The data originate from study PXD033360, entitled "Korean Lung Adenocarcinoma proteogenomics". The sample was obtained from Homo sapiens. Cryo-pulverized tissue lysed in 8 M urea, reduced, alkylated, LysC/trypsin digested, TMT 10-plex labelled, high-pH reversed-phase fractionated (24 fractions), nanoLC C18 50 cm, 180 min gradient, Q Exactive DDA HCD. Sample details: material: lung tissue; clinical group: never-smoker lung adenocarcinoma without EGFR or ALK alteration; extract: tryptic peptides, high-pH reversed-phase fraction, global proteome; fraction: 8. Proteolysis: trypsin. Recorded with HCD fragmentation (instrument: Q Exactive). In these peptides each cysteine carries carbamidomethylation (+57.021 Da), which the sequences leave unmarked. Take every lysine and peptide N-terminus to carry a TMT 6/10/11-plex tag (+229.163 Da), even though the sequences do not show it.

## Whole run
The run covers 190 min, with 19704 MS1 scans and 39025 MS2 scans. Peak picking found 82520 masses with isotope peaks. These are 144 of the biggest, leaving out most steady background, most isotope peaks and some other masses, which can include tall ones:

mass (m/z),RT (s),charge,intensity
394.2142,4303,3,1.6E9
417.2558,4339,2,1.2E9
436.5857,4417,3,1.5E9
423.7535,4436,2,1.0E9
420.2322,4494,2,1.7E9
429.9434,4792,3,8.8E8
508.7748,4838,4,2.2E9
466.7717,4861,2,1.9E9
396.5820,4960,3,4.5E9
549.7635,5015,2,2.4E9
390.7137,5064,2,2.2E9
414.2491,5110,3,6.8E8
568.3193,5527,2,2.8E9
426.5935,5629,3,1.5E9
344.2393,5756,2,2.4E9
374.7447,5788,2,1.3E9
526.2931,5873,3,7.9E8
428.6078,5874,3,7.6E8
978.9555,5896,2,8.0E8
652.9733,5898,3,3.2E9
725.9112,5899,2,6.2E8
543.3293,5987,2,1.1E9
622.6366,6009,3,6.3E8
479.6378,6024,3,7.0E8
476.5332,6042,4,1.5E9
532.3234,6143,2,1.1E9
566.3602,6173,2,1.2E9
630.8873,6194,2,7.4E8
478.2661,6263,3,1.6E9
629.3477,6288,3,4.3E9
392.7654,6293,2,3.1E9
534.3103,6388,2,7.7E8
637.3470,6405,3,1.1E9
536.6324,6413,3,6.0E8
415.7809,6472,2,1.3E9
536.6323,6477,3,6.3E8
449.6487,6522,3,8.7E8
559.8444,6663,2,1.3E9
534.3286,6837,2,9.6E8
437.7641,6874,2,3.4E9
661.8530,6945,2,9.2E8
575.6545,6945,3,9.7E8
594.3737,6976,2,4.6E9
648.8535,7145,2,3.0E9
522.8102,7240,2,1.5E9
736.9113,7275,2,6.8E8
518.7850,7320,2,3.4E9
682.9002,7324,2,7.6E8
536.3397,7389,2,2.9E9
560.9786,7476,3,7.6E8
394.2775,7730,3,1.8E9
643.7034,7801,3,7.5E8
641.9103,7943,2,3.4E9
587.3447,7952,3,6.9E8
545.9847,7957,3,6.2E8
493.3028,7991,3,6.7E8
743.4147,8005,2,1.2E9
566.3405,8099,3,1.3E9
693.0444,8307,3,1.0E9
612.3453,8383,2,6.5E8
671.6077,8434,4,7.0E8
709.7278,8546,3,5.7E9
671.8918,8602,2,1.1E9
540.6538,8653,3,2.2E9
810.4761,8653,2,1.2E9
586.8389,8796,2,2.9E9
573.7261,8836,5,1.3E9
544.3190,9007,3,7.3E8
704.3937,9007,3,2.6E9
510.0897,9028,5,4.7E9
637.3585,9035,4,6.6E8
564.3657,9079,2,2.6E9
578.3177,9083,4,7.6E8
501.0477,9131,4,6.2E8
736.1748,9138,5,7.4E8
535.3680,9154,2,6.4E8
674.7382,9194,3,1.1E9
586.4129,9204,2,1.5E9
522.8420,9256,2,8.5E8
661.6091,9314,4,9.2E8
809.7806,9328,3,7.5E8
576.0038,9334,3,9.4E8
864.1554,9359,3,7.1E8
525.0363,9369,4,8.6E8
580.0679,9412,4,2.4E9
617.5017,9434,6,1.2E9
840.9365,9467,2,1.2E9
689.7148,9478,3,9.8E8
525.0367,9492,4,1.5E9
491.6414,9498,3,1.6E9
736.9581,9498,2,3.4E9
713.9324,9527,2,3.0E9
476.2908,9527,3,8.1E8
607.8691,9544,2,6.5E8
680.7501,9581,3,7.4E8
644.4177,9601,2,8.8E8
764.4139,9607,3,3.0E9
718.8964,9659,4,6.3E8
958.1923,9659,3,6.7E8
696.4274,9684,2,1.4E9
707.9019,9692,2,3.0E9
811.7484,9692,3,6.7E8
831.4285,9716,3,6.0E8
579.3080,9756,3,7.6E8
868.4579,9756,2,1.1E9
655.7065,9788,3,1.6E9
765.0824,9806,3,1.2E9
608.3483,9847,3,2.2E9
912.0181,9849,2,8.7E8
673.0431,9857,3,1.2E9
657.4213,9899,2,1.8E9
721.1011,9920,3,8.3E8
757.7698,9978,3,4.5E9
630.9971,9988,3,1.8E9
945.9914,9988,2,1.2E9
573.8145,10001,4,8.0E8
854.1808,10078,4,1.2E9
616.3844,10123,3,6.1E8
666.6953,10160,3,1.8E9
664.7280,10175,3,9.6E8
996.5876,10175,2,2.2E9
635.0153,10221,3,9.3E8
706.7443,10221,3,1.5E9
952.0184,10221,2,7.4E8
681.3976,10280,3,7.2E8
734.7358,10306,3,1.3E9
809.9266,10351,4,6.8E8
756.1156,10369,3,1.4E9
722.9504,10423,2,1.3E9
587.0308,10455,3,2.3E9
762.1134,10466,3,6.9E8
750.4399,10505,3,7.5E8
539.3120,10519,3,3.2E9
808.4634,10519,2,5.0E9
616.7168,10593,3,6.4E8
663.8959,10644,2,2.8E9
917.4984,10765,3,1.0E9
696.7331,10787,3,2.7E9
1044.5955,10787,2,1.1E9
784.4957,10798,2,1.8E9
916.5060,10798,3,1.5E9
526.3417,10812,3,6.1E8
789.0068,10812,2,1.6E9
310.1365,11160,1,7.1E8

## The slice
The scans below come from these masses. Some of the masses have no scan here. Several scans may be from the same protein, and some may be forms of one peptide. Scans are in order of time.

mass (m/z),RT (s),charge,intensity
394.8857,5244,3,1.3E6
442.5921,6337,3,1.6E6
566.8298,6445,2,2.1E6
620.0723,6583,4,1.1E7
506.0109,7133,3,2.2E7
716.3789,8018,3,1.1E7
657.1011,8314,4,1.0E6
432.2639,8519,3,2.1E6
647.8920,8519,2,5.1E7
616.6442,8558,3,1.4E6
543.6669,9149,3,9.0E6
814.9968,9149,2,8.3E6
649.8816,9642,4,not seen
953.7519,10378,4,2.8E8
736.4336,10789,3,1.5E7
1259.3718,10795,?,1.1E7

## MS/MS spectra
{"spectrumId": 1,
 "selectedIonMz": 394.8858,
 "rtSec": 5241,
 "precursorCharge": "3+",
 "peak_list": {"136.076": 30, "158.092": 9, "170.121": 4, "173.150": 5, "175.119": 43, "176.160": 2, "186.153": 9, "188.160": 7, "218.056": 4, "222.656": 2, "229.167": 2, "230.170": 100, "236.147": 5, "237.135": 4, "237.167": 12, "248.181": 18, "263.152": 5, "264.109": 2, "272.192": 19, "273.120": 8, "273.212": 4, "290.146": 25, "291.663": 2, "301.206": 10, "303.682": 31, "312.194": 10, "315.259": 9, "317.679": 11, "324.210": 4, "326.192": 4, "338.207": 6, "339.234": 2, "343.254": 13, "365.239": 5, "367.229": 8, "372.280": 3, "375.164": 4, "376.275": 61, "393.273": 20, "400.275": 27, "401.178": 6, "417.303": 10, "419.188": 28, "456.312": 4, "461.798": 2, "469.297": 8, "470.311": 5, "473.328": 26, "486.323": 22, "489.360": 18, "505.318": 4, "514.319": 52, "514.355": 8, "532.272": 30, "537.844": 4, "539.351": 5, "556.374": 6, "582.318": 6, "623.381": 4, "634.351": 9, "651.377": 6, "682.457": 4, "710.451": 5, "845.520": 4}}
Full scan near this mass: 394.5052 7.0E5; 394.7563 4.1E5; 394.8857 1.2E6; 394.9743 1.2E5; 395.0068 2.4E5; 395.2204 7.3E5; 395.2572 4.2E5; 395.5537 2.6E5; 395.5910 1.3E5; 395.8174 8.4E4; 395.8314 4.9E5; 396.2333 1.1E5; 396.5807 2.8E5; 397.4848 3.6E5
Best candidate: LGNHLEDR
Chance of being right: 99%
Other possibilities: none close
Protein: CREB-binding protein (CREBBP, Q92793)
Peak annotations:
y1-17 158.09
y1 175.12
whole tag 230.17
y2-17 273.12
y2 290.15
a1 315.26
b4-17^2 317.68
b4^2 326.19
b1 343.25
a2 372.28
b2 400.28
y3-18 401.18
y3 419.19
a3 486.32
b3 514.32
y4 532.27
a4 623.38
b4-17 634.35
b4 651.38

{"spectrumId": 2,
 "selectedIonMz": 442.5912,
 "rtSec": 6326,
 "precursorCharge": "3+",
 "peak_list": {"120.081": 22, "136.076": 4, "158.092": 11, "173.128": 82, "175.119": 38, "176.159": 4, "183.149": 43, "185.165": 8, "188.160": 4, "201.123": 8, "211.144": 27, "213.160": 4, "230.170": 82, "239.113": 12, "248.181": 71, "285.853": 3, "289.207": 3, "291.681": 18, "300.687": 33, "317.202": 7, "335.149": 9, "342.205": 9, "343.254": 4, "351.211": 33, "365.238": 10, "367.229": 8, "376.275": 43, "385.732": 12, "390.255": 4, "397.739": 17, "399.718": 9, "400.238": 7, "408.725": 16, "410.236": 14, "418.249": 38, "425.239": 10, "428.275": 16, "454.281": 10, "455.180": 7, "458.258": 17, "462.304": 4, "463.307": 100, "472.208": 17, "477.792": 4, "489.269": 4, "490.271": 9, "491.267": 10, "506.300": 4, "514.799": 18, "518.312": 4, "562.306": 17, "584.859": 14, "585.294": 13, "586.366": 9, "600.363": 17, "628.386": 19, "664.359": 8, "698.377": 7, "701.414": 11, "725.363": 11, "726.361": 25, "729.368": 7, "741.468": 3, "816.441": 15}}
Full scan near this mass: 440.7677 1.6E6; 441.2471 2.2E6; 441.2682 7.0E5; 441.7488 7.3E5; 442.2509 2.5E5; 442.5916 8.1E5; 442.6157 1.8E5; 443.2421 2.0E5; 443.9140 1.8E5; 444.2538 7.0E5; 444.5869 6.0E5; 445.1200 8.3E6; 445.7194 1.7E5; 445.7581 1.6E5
Best candidate: STPLLIHCR
Chance of being right: 99%
Other possibilities: none close
Protein: Receptor-type tyrosine-protein phosphatase C (PTPRC, P08575)
Peak annotations:
y1-17 158.09
y1 175.12
whole tag 230.17
a1 289.21
b1 317.20
y2 335.15
a2 390.26
b2-18 400.24
b2 418.25
y3-17 455.18
y3 472.21
y4 585.29
b4 628.39
y5 698.38
b5 741.47

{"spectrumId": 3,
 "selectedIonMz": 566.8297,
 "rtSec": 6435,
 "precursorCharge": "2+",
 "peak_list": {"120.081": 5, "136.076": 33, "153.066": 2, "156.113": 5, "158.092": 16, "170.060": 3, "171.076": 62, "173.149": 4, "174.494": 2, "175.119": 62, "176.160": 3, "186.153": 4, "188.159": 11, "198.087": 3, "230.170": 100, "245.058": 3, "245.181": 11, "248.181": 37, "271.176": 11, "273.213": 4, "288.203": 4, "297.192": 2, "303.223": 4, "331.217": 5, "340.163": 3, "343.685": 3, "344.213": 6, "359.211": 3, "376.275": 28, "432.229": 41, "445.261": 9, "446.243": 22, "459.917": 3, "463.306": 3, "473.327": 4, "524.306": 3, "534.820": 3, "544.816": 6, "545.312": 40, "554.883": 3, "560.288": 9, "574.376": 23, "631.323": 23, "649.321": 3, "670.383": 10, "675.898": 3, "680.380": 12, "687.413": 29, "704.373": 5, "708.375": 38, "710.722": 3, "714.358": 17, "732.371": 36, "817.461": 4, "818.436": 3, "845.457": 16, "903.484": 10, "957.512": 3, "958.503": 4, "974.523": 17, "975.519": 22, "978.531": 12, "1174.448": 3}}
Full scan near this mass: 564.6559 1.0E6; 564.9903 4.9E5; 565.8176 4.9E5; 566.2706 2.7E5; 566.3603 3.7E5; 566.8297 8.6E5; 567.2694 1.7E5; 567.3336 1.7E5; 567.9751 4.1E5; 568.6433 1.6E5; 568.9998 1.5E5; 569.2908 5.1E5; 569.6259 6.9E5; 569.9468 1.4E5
Best candidate: TDNATLLR
Chance of being right: 99%
Other possibilities: none close
Protein: WD repeat and FYVE domain-containing protein 3 (WDFY3, Q8IZQ1)
Peak annotations:
y1-17 158.09
y1 175.12
whole tag 230.17
y2-17 271.18
y2 288.20
a1 303.22
b1 331.22
y6^2 344.21
b2 446.24
b3 560.29
b4 631.32
y6-17 670.38
y6 687.41
a5 704.37
b5-18 714.36
b5 732.37
a6 817.46
b6 845.46

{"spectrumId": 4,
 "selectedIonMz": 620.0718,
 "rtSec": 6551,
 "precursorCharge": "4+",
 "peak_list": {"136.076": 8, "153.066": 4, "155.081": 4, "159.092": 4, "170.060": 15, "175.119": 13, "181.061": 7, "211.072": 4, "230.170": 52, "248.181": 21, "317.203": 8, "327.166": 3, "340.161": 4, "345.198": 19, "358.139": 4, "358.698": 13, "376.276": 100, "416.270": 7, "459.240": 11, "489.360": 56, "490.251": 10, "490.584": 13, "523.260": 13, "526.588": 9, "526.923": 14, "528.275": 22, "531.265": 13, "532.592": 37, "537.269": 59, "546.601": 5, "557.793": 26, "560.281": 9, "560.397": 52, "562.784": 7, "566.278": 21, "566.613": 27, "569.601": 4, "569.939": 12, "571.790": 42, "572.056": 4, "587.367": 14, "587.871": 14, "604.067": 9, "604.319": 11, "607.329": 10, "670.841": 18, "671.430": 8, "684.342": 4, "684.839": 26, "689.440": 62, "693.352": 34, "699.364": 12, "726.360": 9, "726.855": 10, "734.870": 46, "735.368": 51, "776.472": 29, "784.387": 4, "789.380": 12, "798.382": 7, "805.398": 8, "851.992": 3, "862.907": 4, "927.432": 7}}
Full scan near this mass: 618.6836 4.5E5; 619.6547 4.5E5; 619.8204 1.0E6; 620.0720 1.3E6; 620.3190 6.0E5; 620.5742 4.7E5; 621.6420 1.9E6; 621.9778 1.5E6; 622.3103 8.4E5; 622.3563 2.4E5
Best candidate: DNTRPGANSPEM(ox)WSEAIK
Chance of being right: 90%
Other possibilities: none close
Protein: ATP-dependent RNA helicase DDX1 (DDX1, Q92499)
Peak annotations:
int. PG 155.08
imm(W) 159.09
whole tag 230.17
a1 317.20
int. PGAN 340.16
b1 345.20
b4^2 358.70
y1 376.28
b2 459.24
y2 489.36
b8^2 528.28
y3 560.40
b9-18^2 562.78
b9^2 571.79
p-64^4 604.07
p-64^4 M+1 604.32
y4-18 671.43
b11^2 684.84
y4 689.44
b4-17 699.36
y5 776.47

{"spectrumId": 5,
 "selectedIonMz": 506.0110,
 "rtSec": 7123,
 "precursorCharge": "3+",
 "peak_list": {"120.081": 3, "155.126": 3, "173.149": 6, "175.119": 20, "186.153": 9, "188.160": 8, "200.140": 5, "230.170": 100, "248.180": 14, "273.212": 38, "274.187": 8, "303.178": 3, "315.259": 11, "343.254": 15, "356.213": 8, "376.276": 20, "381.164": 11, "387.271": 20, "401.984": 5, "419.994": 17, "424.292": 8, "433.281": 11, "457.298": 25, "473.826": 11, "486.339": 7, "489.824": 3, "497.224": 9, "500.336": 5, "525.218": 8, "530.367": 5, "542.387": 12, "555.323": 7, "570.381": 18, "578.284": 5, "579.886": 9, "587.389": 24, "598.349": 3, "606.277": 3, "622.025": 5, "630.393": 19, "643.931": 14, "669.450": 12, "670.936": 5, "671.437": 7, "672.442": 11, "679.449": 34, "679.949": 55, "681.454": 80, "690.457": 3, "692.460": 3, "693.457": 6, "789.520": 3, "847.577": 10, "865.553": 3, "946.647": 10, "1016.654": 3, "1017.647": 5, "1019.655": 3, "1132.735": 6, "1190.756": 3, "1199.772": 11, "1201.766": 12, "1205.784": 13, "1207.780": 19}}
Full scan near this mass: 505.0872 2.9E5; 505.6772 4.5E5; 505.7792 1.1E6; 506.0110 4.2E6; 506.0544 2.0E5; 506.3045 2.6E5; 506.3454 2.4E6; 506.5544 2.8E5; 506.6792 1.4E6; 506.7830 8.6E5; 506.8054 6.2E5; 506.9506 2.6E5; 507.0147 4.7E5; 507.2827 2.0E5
Best candidate: LNIVNKK
Chance of being right: 98%
Other possibilities: none close
Protein: Receptor-type tyrosine-protein phosphatase C (PTPRC, P08575)
Peak annotations:
whole tag 230.17
a1 315.26
b1 343.25
y1 376.28
y3^2 424.29
b2 457.30
y4^2 473.83
p-17^3 500.34
y5^2 530.37
a3 542.39
b3 570.38
y6^2 587.39
b4 669.45
y3 847.58
y4 946.65

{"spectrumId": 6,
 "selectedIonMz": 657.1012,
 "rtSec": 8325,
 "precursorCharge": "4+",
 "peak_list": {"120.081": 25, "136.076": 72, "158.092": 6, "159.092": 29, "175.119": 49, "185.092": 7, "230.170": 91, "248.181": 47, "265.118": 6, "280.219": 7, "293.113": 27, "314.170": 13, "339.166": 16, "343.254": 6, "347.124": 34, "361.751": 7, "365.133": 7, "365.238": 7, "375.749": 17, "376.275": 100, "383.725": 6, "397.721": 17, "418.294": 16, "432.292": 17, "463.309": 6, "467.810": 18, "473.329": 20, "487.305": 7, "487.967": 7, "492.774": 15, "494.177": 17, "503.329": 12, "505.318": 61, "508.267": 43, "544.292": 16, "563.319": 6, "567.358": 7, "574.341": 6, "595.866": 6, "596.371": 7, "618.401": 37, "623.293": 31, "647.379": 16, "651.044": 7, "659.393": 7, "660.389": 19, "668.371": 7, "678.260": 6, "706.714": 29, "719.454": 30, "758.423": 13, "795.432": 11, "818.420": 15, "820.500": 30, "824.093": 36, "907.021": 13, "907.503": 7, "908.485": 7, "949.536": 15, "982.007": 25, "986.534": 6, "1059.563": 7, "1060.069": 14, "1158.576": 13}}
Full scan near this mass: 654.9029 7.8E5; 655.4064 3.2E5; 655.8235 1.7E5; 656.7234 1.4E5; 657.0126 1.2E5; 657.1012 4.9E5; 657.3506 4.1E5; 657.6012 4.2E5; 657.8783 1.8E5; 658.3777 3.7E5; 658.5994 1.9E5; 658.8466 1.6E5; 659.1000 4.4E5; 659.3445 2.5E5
Best candidate: KYIAAQGPRDETVDDFWR
Chance of being right: 99%
Other possibilities: none close
Protein: Receptor-type tyrosine-protein phosphatase C (PTPRC, P08575)
Peak annotations:
imm(F) 120.08
imm(Y) 136.08
y1-17 158.09
imm(W) 159.09
y1 175.12
whole tag 230.17
b2^2 375.75
b3^2 432.29
b4^2 467.81
b5^2 503.33
y3 508.27
b11^3 563.32
b6^2 567.36
b7^2 595.87
b7^2 M+1 596.37
y4 623.29
b14^3 668.37
b15^3 706.71
b15^2 1059.56
b15^2 M+1 1060.07

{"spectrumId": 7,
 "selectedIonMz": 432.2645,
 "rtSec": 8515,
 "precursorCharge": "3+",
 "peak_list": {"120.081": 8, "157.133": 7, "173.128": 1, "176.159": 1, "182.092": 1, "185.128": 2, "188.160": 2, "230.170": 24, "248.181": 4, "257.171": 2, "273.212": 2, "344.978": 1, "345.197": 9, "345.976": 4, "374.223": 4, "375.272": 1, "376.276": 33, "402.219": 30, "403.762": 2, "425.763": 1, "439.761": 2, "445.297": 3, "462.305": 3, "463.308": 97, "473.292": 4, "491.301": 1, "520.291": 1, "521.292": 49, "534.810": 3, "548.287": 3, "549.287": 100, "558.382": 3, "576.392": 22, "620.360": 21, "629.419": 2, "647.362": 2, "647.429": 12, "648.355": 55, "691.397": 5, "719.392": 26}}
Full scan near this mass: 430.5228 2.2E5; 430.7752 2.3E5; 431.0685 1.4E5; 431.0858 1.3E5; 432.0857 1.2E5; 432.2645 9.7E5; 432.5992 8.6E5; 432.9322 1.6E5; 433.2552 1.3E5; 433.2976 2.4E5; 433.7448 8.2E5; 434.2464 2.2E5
Best candidate: DGFVALSK
Chance of being right: 99%
Other possibilities: none close
Protein: ATP-dependent RNA helicase DDX1 (DDX1, Q92499)
Peak annotations:
imm(F) 120.08
int. AL-28 157.13
int. AL 185.13
whole tag 230.17
b1 345.20
a2 374.22
y1 376.28
b2 402.22
y2-18 445.30
y2 463.31
a3 521.29
b3 549.29
y3-18 558.38
y3 576.39
a4 620.36
y4-18 629.42
y4 647.43
b4 648.36
a5 691.40
b5 719.39

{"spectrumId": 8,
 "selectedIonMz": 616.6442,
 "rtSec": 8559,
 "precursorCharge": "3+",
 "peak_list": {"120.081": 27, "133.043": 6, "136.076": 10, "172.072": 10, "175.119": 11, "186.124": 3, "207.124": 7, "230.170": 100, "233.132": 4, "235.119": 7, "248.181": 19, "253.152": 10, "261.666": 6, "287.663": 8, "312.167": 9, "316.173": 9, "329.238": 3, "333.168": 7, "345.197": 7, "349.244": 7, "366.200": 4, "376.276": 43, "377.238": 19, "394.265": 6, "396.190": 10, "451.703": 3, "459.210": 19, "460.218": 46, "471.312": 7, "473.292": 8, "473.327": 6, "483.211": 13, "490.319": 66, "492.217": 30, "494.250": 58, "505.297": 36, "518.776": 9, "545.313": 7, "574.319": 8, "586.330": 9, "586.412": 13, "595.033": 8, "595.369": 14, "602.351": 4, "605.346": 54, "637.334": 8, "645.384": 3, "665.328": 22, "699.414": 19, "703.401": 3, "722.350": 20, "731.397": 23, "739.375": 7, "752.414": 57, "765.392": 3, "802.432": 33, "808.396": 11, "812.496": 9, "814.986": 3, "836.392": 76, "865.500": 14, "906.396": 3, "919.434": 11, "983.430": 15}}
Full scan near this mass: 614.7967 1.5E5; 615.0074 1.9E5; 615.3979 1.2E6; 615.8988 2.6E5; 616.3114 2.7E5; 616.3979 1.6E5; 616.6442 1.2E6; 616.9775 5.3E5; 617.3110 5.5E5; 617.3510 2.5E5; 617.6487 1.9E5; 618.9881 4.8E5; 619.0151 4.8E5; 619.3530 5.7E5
Best candidate: FQCGNM(ox)IFDNK
Chance of being right: 99%
Other possibilities: none close
Protein: Receptor-type tyrosine-protein phosphatase C (PTPRC, P08575)
Peak annotations:
imm(F) 120.08
imm(C(cam)) 133.04
int. GN 172.07
whole tag 230.17
a1 349.24
y1 376.28
b1 377.24
y2-17 473.29
y2 490.32
b2 505.30
y3 605.35
a3 637.33
b3 665.33
b4 722.35
y4 752.41
a5 808.40
b5 836.39
y5 865.50
b6-64 919.43
b6 983.43

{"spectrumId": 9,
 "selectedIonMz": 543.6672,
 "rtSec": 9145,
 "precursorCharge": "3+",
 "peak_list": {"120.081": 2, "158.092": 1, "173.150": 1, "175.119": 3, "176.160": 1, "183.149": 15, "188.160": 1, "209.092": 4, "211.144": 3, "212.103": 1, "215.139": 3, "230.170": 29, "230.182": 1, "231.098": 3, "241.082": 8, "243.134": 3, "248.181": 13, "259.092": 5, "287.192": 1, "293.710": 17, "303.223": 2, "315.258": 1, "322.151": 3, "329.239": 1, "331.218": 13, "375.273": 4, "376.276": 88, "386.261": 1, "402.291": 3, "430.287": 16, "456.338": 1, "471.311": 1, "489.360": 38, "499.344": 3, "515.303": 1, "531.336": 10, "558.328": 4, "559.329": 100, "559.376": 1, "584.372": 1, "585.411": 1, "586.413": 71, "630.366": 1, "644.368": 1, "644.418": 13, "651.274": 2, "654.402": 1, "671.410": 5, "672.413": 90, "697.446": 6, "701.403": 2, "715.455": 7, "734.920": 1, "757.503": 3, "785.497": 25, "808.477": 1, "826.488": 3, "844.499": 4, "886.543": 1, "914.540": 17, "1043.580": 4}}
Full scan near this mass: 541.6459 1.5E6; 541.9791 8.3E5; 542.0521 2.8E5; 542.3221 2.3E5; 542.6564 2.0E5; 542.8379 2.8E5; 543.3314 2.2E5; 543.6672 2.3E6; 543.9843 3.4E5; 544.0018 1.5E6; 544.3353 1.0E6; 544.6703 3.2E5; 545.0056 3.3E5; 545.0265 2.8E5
Best candidate: TVELIEEPIK
Chance of being right: 99%
Other possibilities: none close
Protein: Beta-mannosidase (MANBA, O00462)
Peak annotations:
int. PI-28 183.15
int. PI 211.14
int. EL-28 215.14
whole tag 230.17
int. EE-28 231.10
int. EE-18 241.08
int. EL 243.13
int. EE 259.09
y3^2 293.71
a1 303.22
b1 331.22
y1 376.28
a2 402.29
b2 430.29
y2 489.36
a3 531.34
b3 559.33
y3 586.41
a4 644.42
b4-18 654.40
b4 672.41
y4-18 697.45
y4 715.46
a5 757.50
b5 785.50
y5-18 826.49
y5 844.50
a6 886.54
b6 914.54
b7 1043.58

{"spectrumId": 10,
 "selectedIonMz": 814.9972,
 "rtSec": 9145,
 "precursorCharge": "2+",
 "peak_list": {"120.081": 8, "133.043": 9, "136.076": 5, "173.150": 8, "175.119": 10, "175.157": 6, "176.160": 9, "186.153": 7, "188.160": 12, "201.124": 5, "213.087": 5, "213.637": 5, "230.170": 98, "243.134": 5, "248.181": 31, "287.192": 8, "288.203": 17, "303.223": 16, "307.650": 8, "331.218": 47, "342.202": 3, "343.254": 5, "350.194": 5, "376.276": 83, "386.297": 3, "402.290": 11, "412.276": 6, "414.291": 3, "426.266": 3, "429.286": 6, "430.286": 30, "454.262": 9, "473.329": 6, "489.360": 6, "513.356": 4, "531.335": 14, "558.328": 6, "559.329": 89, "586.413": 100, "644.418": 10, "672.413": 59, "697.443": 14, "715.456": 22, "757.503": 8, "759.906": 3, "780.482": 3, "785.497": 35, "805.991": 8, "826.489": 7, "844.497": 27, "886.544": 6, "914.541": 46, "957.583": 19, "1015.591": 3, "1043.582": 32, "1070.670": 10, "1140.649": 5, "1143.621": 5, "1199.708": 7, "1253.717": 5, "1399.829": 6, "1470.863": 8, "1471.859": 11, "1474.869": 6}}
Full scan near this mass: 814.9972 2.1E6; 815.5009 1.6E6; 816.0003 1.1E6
Same neutral mass as scan 9, at another charge and at about the same time. Shared peaks include that scan's b5, b6, b7, y1, y2, y3, y4 and y5.
Best candidate: TVELIEEPIK
Chance of being right: 99%
Other possibilities: none close
Protein: Beta-mannosidase (MANBA, O00462)
Peak annotations:
whole tag 230.17
int. EL 243.13
a1 303.22
b1 331.22
int. VEL 342.20
y1 376.28
a2 402.29
b2-18 412.28
b2 430.29
y2 489.36
a3 531.34
b3 559.33
y3 586.41
a4 644.42
b4 672.41
y4-18 697.44
y4 715.46
a5 757.50
b5 785.50
p-18^2 805.99
y5-18 826.49
y5 844.50
a6 886.54
b6 914.54
y6 957.58
a7 1015.59
b7 1043.58
y7 1070.67
y8 1199.71
b9 1253.72

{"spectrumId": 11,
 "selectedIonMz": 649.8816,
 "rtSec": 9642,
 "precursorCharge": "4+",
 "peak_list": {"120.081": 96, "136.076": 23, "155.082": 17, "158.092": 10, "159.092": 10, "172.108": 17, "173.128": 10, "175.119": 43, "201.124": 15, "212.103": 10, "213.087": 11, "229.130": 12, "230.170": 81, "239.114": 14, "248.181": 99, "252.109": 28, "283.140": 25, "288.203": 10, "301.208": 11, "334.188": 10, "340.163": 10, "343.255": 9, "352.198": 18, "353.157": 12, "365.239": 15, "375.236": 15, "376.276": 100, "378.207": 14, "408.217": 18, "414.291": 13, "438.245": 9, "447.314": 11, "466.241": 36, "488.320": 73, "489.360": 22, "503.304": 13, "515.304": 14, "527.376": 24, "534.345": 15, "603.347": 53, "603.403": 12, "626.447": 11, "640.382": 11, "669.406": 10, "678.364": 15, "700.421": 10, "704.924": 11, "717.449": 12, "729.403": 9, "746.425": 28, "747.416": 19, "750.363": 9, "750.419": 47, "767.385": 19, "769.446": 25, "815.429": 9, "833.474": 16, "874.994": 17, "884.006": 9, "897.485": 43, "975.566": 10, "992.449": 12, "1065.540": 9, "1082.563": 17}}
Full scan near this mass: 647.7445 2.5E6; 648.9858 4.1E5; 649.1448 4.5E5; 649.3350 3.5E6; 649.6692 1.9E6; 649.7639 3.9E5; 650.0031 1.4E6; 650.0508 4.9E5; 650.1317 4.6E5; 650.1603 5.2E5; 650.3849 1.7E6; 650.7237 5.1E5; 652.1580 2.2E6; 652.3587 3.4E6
Best candidate: ALIVEPSRELAEQTLNNIK
Chance of being right: 99%
Other possibilities: none close
Protein: ATP-dependent RNA helicase DDX1 (DDX1, Q92499)
Peak annotations:
whole tag 230.17
b1 301.21
y1 376.28
b2 414.29
y2 489.36
b3 527.38
y3 603.40
b4 626.45
b10^2 669.41
y4-17 700.42
b11^2 704.92
y4 717.45
b12^2 769.45
b13^2 833.47
b14-18^2 874.99
b14^2 884.01

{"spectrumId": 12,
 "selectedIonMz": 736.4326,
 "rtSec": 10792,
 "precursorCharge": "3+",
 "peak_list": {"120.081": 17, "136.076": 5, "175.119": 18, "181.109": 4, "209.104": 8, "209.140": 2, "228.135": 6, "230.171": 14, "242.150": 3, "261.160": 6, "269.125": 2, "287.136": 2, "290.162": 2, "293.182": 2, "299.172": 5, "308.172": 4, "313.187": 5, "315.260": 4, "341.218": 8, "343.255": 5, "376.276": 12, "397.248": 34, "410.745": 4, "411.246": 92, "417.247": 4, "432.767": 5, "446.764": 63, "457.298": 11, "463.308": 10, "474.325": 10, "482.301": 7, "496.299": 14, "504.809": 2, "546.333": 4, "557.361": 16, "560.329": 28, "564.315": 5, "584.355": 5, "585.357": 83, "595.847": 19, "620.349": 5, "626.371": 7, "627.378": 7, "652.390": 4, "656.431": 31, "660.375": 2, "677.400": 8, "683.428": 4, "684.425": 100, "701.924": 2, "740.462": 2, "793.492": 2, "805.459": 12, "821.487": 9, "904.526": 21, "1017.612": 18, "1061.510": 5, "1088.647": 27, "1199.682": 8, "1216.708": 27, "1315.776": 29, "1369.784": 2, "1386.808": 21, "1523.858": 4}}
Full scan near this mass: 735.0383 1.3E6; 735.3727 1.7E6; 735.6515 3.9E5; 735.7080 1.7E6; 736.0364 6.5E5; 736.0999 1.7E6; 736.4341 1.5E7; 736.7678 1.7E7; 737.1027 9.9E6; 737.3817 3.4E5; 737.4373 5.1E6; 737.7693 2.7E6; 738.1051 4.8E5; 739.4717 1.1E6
Best candidate: IGGQVHAVQALVQLFLER
Chance of being right: 99%
Other possibilities: none close
Protein: Wings apart-like protein homolog (WAPL, Q7Z5K2)
Peak annotations:
imm(F) 120.08
y1 175.12
int. HA-28 181.11
int. HA 209.10
int. QV 228.14
whole tag 230.17
int. QL 242.15
int. LF 261.16
y2-17 287.14
int. AVQ 299.17
int. VHA 308.17
int. QAL 313.19
a1 315.26
int. LVQ 341.22
b1 343.26
b6^2 411.25
y3 417.25
b7^2 446.76
b3 457.30
b8^2 496.30
a4 557.36
b9^2 560.33
y4 564.32
b4 585.36
b10^2 595.85
b11^2 652.39
a5 656.43
y5-17 660.38
y5 677.40
b5 684.43
b12^2 701.92
a6 793.49
y6 805.46
b6 821.49
y7 904.53
y8 1017.61
y9 1088.65
y10-17 1199.68
y10 1216.71
y11 1315.78
y12-17 1369.78
y12 1386.81

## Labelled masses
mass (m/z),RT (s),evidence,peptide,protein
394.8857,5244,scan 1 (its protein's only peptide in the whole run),LGNHLEDR,CREBBP (rests on one peptide)
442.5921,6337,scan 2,STPLLIHCR,PTPRC
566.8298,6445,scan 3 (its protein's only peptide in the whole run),TDNATLLR,WDFY3 (rests on one peptide)
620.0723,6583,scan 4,DNTRPGANSPEM(ox)WSEAIK,DDX1
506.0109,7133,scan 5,LNIVNKK,PTPRC
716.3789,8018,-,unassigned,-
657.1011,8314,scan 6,KYIAAQGPRDETVDDFWR,PTPRC
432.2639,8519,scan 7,DGFVALSK,DDX1
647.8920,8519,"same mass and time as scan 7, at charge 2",DGFVALSK,DDX1
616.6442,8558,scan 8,FQCGNM(ox)IFDNK,PTPRC
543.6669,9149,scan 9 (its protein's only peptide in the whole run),TVELIEEPIK,MANBA (rests on one peptide)
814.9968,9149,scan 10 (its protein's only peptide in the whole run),TVELIEEPIK,MANBA (rests on one peptide)
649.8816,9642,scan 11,ALIVEPSRELAEQTLNNIK,DDX1
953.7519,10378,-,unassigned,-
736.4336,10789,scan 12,IGGQVHAVQALVQLFLER,WAPL
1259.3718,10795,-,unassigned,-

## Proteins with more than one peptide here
- Scans 2, 5, 6 and 8: 4 peptides of Receptor-type tyrosine-protein phosphatase C (PTPRC, P08575). These scans cover residues 342-352, 721-738, 797-803 and 1162-1170 of its 1306 residues.
- Scans 4, 7 and 11: 3 peptides of ATP-dependent RNA helicase DDX1 (DDX1, Q92499). These scans cover residues 253-260, 289-307 and 473-490 of its 740 residues.